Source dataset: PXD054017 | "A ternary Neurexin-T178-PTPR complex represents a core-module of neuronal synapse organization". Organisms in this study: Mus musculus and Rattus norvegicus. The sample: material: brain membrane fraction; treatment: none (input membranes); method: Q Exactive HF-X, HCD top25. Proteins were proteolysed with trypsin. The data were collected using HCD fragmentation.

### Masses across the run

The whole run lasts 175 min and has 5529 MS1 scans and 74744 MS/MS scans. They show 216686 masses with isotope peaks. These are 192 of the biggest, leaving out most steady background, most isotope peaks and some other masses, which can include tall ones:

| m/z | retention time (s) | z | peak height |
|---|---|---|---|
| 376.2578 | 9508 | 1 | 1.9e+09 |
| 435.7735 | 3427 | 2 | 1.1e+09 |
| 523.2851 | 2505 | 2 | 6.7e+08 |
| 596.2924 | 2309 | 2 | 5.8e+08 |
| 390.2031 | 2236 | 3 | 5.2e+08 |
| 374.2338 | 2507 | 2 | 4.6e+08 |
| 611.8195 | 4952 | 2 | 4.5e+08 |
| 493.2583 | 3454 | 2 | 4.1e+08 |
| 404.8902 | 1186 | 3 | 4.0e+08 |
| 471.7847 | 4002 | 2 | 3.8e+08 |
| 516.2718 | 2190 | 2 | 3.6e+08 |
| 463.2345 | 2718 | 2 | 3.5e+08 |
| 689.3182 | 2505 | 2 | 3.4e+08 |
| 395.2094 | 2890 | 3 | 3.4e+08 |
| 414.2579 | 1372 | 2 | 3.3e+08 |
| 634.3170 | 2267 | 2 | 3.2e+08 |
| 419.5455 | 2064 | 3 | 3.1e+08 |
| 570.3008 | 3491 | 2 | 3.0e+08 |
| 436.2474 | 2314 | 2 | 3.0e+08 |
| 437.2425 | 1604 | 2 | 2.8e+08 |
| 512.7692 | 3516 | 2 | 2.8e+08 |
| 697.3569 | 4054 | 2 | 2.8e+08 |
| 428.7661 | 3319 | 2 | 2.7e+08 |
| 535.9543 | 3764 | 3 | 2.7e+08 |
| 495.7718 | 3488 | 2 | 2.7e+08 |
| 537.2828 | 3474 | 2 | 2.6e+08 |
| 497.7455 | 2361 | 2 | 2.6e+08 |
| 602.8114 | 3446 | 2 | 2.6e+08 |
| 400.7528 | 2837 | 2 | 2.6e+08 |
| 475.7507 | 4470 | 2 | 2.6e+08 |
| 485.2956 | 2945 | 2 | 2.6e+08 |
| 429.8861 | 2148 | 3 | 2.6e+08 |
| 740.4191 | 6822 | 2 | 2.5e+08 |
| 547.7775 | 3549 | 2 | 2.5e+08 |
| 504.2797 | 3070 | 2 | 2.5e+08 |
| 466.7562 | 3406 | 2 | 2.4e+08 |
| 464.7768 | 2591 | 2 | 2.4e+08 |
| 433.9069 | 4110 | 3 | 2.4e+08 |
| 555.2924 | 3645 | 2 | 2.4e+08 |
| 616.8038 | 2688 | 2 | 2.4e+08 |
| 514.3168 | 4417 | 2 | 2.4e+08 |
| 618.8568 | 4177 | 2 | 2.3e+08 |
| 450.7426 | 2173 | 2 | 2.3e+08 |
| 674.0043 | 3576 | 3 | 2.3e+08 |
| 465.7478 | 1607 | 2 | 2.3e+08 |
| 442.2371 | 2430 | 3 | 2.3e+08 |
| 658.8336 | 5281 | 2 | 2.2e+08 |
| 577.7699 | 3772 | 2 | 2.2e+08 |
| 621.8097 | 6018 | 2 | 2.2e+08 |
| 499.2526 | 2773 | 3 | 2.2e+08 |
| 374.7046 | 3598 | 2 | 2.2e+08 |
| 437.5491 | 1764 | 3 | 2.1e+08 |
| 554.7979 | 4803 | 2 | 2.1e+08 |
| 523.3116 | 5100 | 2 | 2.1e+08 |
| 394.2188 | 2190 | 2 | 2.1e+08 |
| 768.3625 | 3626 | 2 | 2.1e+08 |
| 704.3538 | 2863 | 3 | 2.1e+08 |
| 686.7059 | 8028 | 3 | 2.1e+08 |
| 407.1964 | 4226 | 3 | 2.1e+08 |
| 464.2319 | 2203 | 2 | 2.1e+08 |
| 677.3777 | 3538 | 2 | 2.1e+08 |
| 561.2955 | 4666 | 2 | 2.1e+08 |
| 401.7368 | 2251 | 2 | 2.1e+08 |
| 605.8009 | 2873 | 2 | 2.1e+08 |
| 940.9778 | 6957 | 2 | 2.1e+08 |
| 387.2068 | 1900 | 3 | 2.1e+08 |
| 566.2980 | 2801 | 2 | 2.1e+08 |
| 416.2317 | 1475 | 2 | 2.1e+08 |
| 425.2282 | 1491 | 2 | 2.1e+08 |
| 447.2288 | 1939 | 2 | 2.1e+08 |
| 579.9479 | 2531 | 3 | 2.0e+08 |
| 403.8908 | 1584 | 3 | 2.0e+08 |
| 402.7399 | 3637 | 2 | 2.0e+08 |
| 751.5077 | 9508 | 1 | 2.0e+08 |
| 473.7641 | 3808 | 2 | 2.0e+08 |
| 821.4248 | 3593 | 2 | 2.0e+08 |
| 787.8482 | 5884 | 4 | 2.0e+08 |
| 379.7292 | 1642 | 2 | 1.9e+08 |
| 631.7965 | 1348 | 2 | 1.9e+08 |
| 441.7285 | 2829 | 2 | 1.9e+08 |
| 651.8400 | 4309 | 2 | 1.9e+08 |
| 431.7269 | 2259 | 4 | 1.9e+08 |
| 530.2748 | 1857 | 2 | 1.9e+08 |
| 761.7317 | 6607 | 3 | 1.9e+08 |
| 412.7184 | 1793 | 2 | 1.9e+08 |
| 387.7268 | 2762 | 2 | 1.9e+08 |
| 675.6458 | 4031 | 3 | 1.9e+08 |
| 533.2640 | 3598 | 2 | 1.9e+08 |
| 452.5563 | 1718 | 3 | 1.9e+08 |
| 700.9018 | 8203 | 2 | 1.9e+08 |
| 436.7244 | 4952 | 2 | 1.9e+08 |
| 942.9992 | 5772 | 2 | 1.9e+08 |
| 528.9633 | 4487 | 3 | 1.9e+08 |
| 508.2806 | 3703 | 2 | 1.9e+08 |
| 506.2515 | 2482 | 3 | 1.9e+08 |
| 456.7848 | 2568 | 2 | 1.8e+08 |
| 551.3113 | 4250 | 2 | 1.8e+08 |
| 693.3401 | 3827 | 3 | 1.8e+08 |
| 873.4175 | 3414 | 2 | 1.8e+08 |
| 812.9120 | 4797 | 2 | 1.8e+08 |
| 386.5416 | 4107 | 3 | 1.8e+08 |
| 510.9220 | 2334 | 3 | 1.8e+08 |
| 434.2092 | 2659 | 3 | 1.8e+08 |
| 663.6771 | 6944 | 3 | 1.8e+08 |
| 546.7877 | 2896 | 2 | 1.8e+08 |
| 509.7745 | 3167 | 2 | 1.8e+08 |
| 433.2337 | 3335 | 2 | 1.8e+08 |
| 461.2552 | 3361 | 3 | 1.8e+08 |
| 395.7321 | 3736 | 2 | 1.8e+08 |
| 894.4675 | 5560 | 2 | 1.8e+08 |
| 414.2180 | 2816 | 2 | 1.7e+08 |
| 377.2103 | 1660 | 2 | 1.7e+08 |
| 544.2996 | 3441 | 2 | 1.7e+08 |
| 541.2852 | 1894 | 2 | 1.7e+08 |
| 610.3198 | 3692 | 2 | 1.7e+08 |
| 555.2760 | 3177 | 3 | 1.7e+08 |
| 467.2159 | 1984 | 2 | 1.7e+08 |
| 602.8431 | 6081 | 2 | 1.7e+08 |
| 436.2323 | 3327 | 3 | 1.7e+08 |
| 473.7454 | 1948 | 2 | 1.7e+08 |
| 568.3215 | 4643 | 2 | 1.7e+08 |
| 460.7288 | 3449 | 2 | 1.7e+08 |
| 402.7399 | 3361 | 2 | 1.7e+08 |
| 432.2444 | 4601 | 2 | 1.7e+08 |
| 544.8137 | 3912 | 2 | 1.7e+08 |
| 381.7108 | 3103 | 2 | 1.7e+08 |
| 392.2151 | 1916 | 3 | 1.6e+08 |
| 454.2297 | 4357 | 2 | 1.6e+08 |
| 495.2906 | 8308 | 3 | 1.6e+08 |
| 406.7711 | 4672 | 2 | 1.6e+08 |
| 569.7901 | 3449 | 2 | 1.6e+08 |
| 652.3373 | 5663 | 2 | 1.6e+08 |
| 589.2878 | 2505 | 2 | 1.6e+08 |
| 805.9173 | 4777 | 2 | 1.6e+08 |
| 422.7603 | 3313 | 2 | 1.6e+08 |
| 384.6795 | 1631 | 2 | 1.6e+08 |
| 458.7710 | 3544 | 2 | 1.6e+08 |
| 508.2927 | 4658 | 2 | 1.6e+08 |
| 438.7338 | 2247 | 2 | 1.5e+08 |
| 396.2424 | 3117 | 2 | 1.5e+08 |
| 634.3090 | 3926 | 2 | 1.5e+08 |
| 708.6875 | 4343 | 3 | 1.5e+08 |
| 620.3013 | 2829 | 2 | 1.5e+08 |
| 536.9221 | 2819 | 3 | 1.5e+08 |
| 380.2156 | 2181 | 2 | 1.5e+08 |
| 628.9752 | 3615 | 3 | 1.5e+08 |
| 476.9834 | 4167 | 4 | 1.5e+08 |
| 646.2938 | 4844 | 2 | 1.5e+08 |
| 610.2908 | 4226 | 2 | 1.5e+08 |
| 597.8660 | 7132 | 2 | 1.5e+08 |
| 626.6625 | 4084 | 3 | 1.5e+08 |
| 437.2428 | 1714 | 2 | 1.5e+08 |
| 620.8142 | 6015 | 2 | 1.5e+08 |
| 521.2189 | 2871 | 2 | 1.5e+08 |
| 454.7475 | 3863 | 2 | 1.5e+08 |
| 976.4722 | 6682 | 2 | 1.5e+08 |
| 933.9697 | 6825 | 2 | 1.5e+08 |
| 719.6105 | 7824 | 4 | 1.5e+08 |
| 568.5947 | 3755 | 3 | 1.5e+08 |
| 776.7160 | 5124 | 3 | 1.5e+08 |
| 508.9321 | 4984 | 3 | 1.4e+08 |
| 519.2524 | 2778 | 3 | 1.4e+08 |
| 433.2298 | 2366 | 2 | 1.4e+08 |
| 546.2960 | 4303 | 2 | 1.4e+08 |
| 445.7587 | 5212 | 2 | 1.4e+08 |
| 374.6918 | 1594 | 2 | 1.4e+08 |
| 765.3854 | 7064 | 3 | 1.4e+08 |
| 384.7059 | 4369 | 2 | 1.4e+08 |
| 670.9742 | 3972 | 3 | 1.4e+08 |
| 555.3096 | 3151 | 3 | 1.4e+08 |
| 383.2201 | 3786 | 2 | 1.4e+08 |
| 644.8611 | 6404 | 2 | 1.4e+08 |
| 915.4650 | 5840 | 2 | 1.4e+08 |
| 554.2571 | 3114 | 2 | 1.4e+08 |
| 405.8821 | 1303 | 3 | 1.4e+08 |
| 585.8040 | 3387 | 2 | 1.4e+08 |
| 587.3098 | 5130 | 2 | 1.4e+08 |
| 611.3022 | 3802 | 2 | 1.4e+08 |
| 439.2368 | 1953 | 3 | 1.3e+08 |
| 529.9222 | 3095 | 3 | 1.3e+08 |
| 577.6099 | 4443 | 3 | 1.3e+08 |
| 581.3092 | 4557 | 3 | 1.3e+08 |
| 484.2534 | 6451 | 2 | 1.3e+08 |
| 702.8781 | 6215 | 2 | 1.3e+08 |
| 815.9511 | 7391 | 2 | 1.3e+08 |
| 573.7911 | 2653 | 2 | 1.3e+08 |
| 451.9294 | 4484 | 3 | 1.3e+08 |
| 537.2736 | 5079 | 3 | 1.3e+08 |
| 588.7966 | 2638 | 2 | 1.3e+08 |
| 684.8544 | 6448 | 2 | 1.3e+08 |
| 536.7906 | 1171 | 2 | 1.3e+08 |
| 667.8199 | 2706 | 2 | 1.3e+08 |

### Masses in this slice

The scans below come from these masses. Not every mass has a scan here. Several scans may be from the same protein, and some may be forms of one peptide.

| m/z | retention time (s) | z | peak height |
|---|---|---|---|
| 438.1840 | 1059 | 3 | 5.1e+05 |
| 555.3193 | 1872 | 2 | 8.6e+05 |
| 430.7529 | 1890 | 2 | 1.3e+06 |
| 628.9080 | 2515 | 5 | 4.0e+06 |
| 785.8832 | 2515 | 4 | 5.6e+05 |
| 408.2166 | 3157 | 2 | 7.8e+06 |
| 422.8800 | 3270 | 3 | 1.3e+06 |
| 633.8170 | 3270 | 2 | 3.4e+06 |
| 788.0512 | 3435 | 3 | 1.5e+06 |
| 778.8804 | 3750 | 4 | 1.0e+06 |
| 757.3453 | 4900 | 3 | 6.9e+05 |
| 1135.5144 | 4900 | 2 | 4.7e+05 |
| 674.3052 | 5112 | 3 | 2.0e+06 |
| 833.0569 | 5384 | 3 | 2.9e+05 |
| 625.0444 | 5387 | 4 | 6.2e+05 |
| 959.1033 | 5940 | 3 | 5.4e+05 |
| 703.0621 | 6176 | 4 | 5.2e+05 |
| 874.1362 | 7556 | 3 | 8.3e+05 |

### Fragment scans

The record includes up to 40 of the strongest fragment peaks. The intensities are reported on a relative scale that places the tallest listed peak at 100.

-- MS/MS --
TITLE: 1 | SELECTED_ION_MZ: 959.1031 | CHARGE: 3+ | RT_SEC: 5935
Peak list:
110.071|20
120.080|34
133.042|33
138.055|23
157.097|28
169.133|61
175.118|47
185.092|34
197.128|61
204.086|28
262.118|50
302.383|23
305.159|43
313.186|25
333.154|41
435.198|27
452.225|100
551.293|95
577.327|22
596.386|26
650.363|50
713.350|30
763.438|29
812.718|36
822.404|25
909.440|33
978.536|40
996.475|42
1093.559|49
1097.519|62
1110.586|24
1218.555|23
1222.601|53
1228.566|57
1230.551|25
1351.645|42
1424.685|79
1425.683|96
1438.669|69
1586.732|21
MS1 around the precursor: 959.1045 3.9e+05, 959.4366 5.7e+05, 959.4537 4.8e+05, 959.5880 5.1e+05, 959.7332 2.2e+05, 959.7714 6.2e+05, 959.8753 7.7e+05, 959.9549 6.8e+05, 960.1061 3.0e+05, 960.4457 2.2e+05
Annotation: 133.04 = immonium C(cam) | 175.12 = y1 | 313.19 = b3 | 577.33 = y5 | 822.40 = y7 | 909.44 = y8 | 996.48 = y9 | 1097.52 = y10 | 1228.57 = y11 | 1424.69 = y13 | 1425.68 = y13 M+1
Matches:
1) AIQAGYSQDDEC[Carbamidomethyl]IPVMTSSNMTSTIR: 0.90
Protein: Disks large-associated protein 2 (Dlgap2, Q8BJ42)
Probable co-eluting peptide: FGGAFSEEDSQLVVNYR/2 at m/z 959.46, with 262.12 = b3 | 333.15 = b4 | 452.23 = y3 | 551.29 = y4 | 650.36 = y5 | 763.44 = y6 | 978.54 = y8 | 1093.56 = y9 | 1222.60 = y10 | 1351.65 = y11 | 1438.67 = y12

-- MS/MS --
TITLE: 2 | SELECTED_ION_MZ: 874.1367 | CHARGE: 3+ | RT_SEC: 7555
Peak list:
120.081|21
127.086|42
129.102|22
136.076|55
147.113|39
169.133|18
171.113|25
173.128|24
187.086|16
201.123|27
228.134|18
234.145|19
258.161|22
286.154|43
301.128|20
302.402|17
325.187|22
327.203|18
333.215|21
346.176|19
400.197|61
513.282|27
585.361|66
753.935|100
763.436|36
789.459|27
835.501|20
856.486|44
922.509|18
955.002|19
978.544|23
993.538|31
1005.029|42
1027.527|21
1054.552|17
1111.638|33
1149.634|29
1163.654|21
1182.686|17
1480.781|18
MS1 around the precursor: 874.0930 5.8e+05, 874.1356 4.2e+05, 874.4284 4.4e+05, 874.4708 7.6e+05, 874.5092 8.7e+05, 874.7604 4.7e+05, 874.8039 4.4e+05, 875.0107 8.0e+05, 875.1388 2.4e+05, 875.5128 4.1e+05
Annotation: 129.10 = y1-H2O | 147.11 = y1 | 258.16 = a2 | 286.15 = b2 | 327.20 = int NLV | 333.22 = y3 | 400.20 = b3 | 513.28 = b4 | 856.49 = y8 | 993.54 = y9 | 1005.03 = y19 2+ | 1027.53 = b9 | 1054.55 = y20 2+ | 1149.63 = y11 | 1480.78 = y14
Matches:
1) VWNLVTGQEIMSLGVHPNNVVSVK: 0.90
Protein: Kinesin-like protein KIF21A (Kif21a, Q9QXL2)
Probable co-eluting peptide: GLAPVQAYLHIPDIIK/2 at m/z 874.51, with 171.11 = b2 | 585.36 = y5 | 835.50 = y7 | 1111.64 = y9 | 1163.65 = b11 | 1182.69 = y10

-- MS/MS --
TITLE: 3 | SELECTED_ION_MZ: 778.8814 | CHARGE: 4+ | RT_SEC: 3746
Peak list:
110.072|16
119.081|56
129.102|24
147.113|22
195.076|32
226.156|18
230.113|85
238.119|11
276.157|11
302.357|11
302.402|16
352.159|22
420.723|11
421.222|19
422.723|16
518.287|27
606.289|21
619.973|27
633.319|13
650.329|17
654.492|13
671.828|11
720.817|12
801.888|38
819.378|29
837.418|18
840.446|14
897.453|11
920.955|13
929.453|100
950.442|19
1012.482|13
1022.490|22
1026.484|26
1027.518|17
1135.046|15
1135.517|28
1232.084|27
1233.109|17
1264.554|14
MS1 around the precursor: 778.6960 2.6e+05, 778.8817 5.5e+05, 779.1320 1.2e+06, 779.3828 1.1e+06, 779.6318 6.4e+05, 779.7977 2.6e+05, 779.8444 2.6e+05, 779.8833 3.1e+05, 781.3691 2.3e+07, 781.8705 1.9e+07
Annotation: 110.07 = immonium H | 129.10 = y1-H2O | 147.11 = y1 | 226.16 = int PK | 230.11 = b2 | 421.22 = int PVHS | 422.72 = b8 2+ | 518.29 = y5 | 606.29 = int PPPQGE | 619.97 = y18 3+ | 633.32 = y6 | 650.33 = b6 | 801.89 = y15 2+ | 819.38 = y8 | 837.42 = y16 2+ | 920.96 = y18-NH3 2+ | 929.45 = y18 2+ | 950.44 = y9 | 1022.49 = y20 2+ | 1135.05 = y22 2+ | 1135.52 = y11 | 1232.08 = y24 2+ | 1264.55 = y12
Matches:
1) TQPVHSPPPQGEPSAPKLEGQMGEDGNSIK: 0.90
Protein: a variant or close relative of Neural cell adhesion molecule 1 (Ncam1, P13595)

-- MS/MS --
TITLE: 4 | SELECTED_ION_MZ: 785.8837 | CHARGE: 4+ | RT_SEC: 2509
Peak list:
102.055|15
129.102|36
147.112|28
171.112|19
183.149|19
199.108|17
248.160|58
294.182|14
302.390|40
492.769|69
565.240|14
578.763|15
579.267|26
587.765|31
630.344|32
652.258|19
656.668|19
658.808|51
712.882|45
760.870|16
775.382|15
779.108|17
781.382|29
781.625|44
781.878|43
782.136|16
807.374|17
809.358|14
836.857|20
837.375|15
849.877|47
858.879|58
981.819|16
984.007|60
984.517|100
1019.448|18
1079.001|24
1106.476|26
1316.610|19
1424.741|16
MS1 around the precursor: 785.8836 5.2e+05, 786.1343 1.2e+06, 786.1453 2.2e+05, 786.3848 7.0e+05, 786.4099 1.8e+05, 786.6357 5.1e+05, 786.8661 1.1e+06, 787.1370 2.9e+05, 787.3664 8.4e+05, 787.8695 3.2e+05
Annotation: 102.06 = immonium E | 129.10 = y1-H2O | 147.11 = y1 | 171.11 = a2 | 199.11 = b2 | 248.16 = y2 | 492.77 = y9 2+ | 565.24 = b5 | 578.76 = b11-H2O 2+ | 587.77 = b11 2+ | 630.34 = y6 | 712.88 = y13 2+ | 781.38 = p-H2O 4+ | 781.63 = p-NH3 4+ | 781.88 = p-NH3 4+ M+1 | 782.14 = p-NH3 4+ M+2 | 807.37 = b8 | 849.88 = b16-H2O 2+ | 858.88 = b16 2+ | 984.01 = y18 2+ | 984.52 = y9 | 1079.00 = b20 2+ | 1424.74 = y13
Matches:
1) TPNHDGGKHTEPNETTPLTEPEKGPVETK: 0.90
Protein: a variant or close relative of Neural cell adhesion molecule 1 (Ncam1, P13595)

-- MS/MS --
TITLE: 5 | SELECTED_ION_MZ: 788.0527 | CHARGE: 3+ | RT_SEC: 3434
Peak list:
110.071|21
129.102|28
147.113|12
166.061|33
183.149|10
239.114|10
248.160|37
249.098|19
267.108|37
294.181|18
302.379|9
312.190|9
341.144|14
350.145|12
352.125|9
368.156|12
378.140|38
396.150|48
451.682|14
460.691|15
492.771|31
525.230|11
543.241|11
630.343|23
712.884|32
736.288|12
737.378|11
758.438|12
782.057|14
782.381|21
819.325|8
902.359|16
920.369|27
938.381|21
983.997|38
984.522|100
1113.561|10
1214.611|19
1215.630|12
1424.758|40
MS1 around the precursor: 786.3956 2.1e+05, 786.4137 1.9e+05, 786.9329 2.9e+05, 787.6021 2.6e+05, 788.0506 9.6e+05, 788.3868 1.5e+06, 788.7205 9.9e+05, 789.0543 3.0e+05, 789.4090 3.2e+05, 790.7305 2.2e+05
Compared with scan 4, the neutral mass is about 778.37 Da lighter. Shared peaks include scan 4's y1, y2, y6, y9, y9 2+, y13, y13 2+ and y18 2+.
Annotation: 110.07 = immonium H | 129.10 = y1-H2O | 147.11 = y1 | 166.06 = b1 | 239.11 = a2 | 248.16 = y2 | 249.10 = b2-H2O | 267.11 = b2 | 294.18 = int TPL-H2O | 312.19 = int TPL | 341.14 = int EPN | 368.16 = a3 | 378.14 = b3-H2O | 396.15 = b3 | 460.69 = b8-H2O 2+ | 492.77 = y9 2+ | 543.24 = int PNETT | 630.34 = y6 | 712.88 = y13 2+ | 736.29 = b6 | 758.44 = y7 | 782.38 = p-NH3 3+ | 819.33 = b7-H2O | 920.37 = b8-H2O | 938.38 = b8 | 984.00 = y18 2+ | 984.52 = y9 | 1113.56 = y10 | 1214.61 = y11 | 1215.63 = y11 M+1 | 1424.76 = y13
Matches:
1) [Formyl]-HTEPNETTPLTEPEKGPVETK: 0.85
2) anything else: 0.15
Protein: a variant or close relative of Neural cell adhesion molecule 1 (Ncam1, P13595)

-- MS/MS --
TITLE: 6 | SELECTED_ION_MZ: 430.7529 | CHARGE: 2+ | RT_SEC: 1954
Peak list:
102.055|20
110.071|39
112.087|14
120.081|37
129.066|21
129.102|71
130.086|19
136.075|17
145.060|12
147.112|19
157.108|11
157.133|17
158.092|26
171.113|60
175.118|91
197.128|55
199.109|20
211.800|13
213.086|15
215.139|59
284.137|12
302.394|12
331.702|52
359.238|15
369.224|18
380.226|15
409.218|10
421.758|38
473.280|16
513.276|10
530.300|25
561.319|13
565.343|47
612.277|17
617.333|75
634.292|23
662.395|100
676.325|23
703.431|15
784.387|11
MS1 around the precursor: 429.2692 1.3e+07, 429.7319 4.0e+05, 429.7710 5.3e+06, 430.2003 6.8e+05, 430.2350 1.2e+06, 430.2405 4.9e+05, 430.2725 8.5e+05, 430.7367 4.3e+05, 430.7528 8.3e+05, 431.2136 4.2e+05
Annotation: 112.09 = immonium R-NH3 | 157.11 = y1-H2O | 158.09 = y1-NH3 | 171.11 = a2 | 175.12 = y1 | 199.11 = b2 | 331.70 = y6 2+ | 369.22 = y3 | 380.23 = y7 2+ | 565.34 = y5 | 662.40 = y6
Matches:
1) TPPPVPPR: 0.99
Protein: Disks large-associated protein 2 (Dlgap2, Q8BJ42) (or a close relative)

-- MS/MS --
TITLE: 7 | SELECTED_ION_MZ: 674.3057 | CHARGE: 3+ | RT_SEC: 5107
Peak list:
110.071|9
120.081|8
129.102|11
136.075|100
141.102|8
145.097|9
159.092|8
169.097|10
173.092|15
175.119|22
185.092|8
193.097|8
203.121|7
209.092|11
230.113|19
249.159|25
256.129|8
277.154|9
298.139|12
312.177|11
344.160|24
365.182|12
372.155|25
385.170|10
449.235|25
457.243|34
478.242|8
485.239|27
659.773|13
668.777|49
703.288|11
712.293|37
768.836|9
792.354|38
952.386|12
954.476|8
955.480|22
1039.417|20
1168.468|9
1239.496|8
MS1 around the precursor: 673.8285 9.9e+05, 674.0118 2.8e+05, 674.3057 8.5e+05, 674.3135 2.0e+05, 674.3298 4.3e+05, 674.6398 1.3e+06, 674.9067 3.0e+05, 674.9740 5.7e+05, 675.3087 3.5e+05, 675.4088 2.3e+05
Annotation: 110.07 = immonium H | 136.08 = immonium Y | 141.10 = int PA-CO | 169.10 = int PA | 175.12 = y1 | 185.09 = int SP | 209.09 = b2 | 249.16 = int YL-CO | 256.13 = int SPA | 277.15 = int YL | 298.14 = int PAE | 312.18 = y2 | 344.16 = a3 | 372.16 = b3 | 385.17 = int SPAE | 449.24 = y3 | 457.24 = a4 | 485.24 = b4 | 659.77 = y11-H2O 2+ | 668.78 = y11 2+ | 703.29 = y12-H2O 2+ | 712.29 = y12 2+ | 768.84 = y13 2+ | 792.35 = y6 | 952.39 = y7 | 1039.42 = y8 | 1168.47 = y9 | 1239.50 = y10
Matches:
1) [Gln->pyro-Glu]-QPYLLSPAESC[Carbamidomethyl]PMDHHR: 0.99
Protein: Disks large-associated protein 2 (Dlgap2, Q8BJ42)

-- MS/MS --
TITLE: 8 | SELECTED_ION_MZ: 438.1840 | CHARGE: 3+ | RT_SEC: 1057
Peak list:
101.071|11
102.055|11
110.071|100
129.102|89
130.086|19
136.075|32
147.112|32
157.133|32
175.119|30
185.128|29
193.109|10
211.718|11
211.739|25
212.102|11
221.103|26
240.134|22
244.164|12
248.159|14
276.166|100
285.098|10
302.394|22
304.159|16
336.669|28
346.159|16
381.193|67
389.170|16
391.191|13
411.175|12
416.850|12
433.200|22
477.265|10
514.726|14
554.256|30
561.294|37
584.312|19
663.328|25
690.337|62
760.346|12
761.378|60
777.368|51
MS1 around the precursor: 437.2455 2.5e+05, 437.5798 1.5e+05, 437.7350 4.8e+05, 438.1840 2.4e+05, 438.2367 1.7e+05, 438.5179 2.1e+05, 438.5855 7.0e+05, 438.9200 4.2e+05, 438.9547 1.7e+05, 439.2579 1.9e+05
Annotation: 110.07 = immonium H | 136.08 = immonium Y | 175.12 = y1 | 221.10 = b2-CH4SO | 276.17 = y2 | 285.10 = b2 | 346.16 = y5 2+ | 389.17 = y9 3+ | 391.19 = y3 | 416.85 = p-CH4SO 3+ | 433.20 = y7 2+ | 514.73 = y8 2+ | 554.26 = y4 | 760.35 = y6-H2O
Matches:
1) M[Oxidation]HYSSHYDTR: 0.99
Protein: Disks large-associated protein 2 (Dlgap2, Q8BJ42)

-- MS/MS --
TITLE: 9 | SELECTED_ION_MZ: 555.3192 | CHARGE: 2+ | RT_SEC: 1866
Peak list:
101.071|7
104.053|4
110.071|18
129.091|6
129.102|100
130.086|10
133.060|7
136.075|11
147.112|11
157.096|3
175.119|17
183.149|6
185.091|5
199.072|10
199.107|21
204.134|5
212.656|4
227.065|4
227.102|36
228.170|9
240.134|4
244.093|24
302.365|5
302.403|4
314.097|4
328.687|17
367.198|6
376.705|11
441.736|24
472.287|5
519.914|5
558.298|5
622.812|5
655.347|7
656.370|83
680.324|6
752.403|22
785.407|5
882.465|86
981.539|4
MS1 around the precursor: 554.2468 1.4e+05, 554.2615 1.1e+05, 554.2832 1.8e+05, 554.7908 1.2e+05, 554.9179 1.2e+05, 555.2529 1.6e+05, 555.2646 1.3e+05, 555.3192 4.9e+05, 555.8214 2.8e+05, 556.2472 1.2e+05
Annotation: 157.10 = int PS-CO | 175.12 = y1 | 185.09 = int PS | 199.11 = int PE-CO | 227.10 = int PE | 228.17 = b2 | 328.69 = y6 2+ | 441.74 = y8 2+ | 472.29 = y4 | 656.37 = y6 | 785.41 = y7 | 882.47 = y8 | 981.54 = y9
Matches:
1) KVPEPSPVTR: 0.99
Protein: Kinesin-like protein KIF21A (Kif21a, Q9QXL2)

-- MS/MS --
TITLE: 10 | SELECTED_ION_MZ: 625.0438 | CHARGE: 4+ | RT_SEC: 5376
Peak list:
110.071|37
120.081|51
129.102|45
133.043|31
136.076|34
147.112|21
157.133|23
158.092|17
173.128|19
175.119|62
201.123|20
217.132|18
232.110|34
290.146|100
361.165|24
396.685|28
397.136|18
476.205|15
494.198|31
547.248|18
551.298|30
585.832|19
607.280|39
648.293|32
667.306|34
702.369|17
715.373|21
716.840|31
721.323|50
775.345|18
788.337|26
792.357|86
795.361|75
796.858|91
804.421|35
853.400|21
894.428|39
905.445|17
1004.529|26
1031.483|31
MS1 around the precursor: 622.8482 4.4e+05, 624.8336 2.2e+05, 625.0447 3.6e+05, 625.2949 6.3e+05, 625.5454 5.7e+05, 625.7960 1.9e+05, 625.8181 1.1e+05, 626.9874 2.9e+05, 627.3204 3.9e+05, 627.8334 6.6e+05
Annotation: 110.07 = immonium H | 120.08 = immonium F | 133.04 = immonium C(cam) | 158.09 = y1-NH3 | 175.12 = y1 | 290.15 = y2 | 361.17 = b7 2+ | 396.69 = b8 2+ | 476.21 = y4 | 494.20 = b5 | 547.25 = y5 | 607.28 = b6 | 648.29 = y6 | 667.31 = y12 2+ | 716.84 = y13 2+ | 721.32 = b7 | 775.35 = b8-NH3 | 788.34 = y14-NH3 2+ | 792.36 = b8 | 795.36 = y7 | 796.86 = y14 2+ | 853.40 = y15 2+ | 894.43 = y8 | 905.45 = b9 | 1031.48 = y9
Matches:
1) GHDSPINAIC[Carbamidomethyl]VNSTHVFTAADDR: 0.99
Protein: Kinesin-like protein KIF21A (Kif21a, Q9QXL2)

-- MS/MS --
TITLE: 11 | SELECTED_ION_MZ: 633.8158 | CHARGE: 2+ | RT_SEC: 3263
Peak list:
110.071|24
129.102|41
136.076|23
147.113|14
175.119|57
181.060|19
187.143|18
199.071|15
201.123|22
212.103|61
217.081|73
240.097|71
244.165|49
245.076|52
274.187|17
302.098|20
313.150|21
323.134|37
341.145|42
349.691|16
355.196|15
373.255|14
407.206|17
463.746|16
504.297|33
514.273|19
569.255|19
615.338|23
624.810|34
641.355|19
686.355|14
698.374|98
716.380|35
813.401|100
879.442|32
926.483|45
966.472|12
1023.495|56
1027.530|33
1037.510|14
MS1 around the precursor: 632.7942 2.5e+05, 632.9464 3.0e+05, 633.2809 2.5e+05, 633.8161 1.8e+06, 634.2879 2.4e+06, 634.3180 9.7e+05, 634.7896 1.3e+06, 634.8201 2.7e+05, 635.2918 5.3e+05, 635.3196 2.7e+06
Annotation: 110.07 = immonium H | 175.12 = y1 | 212.10 = a2 | 240.10 = b2 | 274.19 = y2 | 313.15 = a3 | 323.13 = b3-H2O | 341.15 = b3 | 349.69 = y6 2+ | 373.26 = y3 | 407.21 = y7 2+ | 463.75 = y8 2+ | 504.30 = y4 | 514.27 = y9 2+ | 569.26 = b5 | 624.81 = p-H2O 2+ | 641.36 = y5 | 698.37 = y6 | 813.40 = y7 | 926.48 = y8 | 1027.53 = y9
Matches:
1) QE[Dehydrated]TLDGHMVVR: 0.85
2) anything else: 0.15
Protein: a variant or close relative of Neural cell adhesion molecule 1 (Ncam1, P13595)

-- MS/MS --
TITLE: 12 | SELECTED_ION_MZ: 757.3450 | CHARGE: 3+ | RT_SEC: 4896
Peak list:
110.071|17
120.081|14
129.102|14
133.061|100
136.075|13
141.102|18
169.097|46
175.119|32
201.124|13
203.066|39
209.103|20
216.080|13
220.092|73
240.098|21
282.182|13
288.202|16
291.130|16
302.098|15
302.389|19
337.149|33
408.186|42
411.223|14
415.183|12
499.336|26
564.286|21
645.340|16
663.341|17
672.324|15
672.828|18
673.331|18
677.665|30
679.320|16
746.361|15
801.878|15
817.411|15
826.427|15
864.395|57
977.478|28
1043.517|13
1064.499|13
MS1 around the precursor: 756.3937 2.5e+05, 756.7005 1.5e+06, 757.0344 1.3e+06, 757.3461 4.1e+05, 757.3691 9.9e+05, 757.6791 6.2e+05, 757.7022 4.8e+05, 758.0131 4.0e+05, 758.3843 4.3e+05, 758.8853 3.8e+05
Annotation: 110.07 = immonium H | 133.06 = y1 | 201.12 = int LS | 203.07 = y2-NH3 | 209.10 = b2 | 220.09 = y2 | 291.13 = y3 | 302.10 = int GED | 415.18 = int DLGE | 564.29 = b5 | 679.32 = b6 | 864.40 = b8 | 977.48 = b9
Matches:
1) AHNLQDGQLSDTGDLGEDIASN: 0.90
Protein: Kinesin-like protein KIF21A (Kif21a, Q9QXL2)

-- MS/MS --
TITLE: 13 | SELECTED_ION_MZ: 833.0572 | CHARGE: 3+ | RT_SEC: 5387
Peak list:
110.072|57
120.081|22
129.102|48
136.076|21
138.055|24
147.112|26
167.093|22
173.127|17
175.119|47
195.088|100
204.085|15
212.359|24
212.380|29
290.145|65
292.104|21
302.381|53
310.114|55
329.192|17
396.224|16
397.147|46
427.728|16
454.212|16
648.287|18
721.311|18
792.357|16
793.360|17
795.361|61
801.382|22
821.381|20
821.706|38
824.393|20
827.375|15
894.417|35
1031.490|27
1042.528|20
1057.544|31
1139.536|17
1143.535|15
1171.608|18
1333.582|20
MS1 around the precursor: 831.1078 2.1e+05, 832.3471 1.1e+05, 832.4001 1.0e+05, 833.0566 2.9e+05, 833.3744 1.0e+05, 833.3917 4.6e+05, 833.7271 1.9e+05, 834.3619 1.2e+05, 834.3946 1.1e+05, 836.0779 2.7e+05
Same neutral mass as scan 10, at another charge and at about the same time. Shared peaks include that scan's b7, b8, y1, y2, y6, y7, y8 and y9.
Annotation: 110.07 = immonium H | 120.08 = immonium F | 167.09 = a2 | 175.12 = y1 | 195.09 = b2 | 290.15 = y2 | 292.10 = b3-H2O | 310.11 = b3 | 396.22 = int PINA | 397.15 = b4 | 648.29 = y6 | 721.31 = b7 | 792.36 = b8 | 793.36 = b15-H2O 2+ | 795.36 = y7 | 827.38 = p-NH3 3+ | 894.42 = y8 | 1031.49 = y9 | 1143.54 = y21-NH3 2+
Matches:
1) GHDSPINAIC[Carbamidomethyl]VNSTHVFTAADDR: 0.99
Protein: Kinesin-like protein KIF21A (Kif21a, Q9QXL2)

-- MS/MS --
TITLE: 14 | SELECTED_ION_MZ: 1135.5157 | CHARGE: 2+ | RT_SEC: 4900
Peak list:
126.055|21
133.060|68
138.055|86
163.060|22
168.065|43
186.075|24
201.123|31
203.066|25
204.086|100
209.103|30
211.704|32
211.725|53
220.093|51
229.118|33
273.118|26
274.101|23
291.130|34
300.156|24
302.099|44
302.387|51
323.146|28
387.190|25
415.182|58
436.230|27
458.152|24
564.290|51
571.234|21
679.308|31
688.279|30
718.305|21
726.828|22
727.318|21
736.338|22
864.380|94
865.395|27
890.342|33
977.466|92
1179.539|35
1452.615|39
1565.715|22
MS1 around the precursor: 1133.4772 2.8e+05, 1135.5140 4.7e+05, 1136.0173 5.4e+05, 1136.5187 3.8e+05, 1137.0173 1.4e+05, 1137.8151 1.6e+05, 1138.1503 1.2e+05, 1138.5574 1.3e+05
The same neutral mass as scan 12, at another charge and at about the same time. The peaks in common include scan 12's b2, b5, b6, b9, y1, y2 and y3.
Annotation: 133.06 = y1 | 201.12 = int LS | 203.07 = y2-NH3 | 209.10 = b2 | 220.09 = y2 | 229.12 = int DL | 273.12 = y3-H2O | 274.10 = y3-NH3 | 291.13 = y3 | 300.16 = int LGE | 302.10 = int GED | 323.15 = b3 | 387.19 = y4-NH3 | 415.18 = int DLGE | 436.23 = b4 | 564.29 = b5 | 679.31 = b6 | 688.28 = y7-NH3 | 726.83 = b14 2+ | 727.32 = b14 2+ M+1 | 736.34 = b7 | 977.47 = b9 | 1179.54 = b11 | 1565.72 = b15
Matches:
1) AHNLQDGQLSDTGDLGEDIASN: 0.99
Protein: Kinesin-like protein KIF21A (Kif21a, Q9QXL2)

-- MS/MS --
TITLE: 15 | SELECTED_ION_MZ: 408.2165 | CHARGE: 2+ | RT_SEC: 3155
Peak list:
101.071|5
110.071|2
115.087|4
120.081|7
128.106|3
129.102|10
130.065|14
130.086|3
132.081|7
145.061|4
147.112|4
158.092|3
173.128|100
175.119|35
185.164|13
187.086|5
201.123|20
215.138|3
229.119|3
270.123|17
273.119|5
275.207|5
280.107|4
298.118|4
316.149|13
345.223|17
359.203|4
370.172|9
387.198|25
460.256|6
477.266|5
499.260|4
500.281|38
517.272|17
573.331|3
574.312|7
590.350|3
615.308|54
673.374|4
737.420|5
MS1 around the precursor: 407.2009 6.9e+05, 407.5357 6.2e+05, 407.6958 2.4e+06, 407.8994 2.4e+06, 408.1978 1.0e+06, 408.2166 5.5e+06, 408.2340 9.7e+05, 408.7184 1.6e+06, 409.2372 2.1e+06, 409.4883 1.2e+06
Annotation: 158.09 = y1-NH3 | 173.13 = a2 | 175.12 = y1 | 201.12 = b2 | 229.12 = int LD | 273.12 = y2-NH3 | 316.15 = b3 | 370.17 = y3-NH3 | 387.20 = y3 | 500.28 = y4 | 615.31 = y5
Matches:
1) SLDLPDR: 0.80
2) anything else: 0.20
Protein: Disks large-associated protein 2 (Dlgap2, Q8BJ42), if the peptide is right

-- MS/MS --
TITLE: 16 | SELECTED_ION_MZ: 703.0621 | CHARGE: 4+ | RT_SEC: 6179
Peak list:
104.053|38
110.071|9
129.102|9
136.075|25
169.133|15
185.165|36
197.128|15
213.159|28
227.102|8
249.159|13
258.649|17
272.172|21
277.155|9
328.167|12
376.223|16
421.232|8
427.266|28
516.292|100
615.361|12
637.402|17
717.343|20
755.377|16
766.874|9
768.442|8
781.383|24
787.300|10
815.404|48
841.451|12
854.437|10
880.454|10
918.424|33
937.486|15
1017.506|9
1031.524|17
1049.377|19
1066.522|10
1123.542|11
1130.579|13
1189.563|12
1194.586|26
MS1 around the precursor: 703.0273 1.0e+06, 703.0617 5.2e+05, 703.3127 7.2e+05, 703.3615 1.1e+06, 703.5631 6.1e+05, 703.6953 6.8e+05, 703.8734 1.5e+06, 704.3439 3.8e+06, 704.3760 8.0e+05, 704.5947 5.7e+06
Annotation: 104.05 = immonium M | 110.07 = immonium H | 272.17 = y2 | 328.17 = int MPV | 717.34 = y13 2+ | 766.87 = y14 2+ | 781.38 = y7 | 787.30 = b7 | 815.40 = y15 2+ | 880.45 = y8 | 1017.51 = y9 | 1049.38 = b9 | 1189.56 = y11
Matches:
1) SSVHSEC[Carbamidomethyl]MMMPVMLGDHVSSSTFPR: 0.90
Protein: Disks large-associated protein 2 (Dlgap2, Q8BJ42)

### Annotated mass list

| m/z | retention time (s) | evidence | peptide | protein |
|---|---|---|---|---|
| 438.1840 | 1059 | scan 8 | M[Oxidation]HYSSHYDTR | Dlgap2 |
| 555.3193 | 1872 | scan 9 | KVPEPSPVTR | Kif21a |
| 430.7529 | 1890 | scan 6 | TPPPVPPR | Dlgap2 (or a close relative) |
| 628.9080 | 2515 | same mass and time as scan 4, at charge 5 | TPNHDGGKHTEPNETTPLTEPEKGPVETK | a variant or close relative of Ncam1 |
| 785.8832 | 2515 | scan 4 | TPNHDGGKHTEPNETTPLTEPEKGPVETK | a variant or close relative of Ncam1 |
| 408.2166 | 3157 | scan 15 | SLDLPDR (uncertain) | Dlgap2, if the peptide is right |
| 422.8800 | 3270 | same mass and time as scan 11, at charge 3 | QE[Dehydrated]TLDGHMVVR | a variant or close relative of Ncam1 |
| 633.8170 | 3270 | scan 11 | QE[Dehydrated]TLDGHMVVR | a variant or close relative of Ncam1 |
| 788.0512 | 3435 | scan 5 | [Formyl]-HTEPNETTPLTEPEKGPVETK | a variant or close relative of Ncam1 |
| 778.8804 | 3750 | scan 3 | TQPVHSPPPQGEPSAPKLEGQMGEDGNSIK | a variant or close relative of Ncam1 |
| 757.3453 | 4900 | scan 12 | AHNLQDGQLSDTGDLGEDIASN | Kif21a |
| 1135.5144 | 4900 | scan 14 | AHNLQDGQLSDTGDLGEDIASN | Kif21a |
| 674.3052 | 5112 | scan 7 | [Gln->pyro-Glu]-QPYLLSPAESC[Carbamidomethyl]PMDHHR | Dlgap2 |
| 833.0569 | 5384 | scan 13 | GHDSPINAIC[Carbamidomethyl]VNSTHVFTAADDR | Kif21a |
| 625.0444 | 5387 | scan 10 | GHDSPINAIC[Carbamidomethyl]VNSTHVFTAADDR | Kif21a |
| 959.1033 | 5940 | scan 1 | AIQAGYSQDDEC[Carbamidomethyl]IPVMTSSNMTSTIR | Dlgap2 |
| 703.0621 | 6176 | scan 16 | SSVHSEC[Carbamidomethyl]MMMPVMLGDHVSSSTFPR | Dlgap2 |
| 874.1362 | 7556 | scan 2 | VWNLVTGQEIMSLGVHPNNVVSVK | Kif21a |

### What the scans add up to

- Scans 1, 6, 7, 8 and 16: 5 peptides of Disks large-associated protein 2 (Dlgap2, Q8BJ42). These scans cover residues 121-137, 142-176, 578-603 and 616-623 of its 1059 residues. 1 of the peptides could also come from a close relative. Scan 15 may belong here too.
- Scans 2, 9, 10, 12, 13 and 14: 4 peptides of Kinesin-like protein KIF21A (Kif21a, Q9QXL2). These scans cover residues 1236-1245, 1369-1392, 1622-1644 and 1651-1672 of its 1672 residues.
- Scans 3, 4, 5 and 11: 4 peptides of Neural cell adhesion molecule 1 (Ncam1, P13595) or of its close relatives.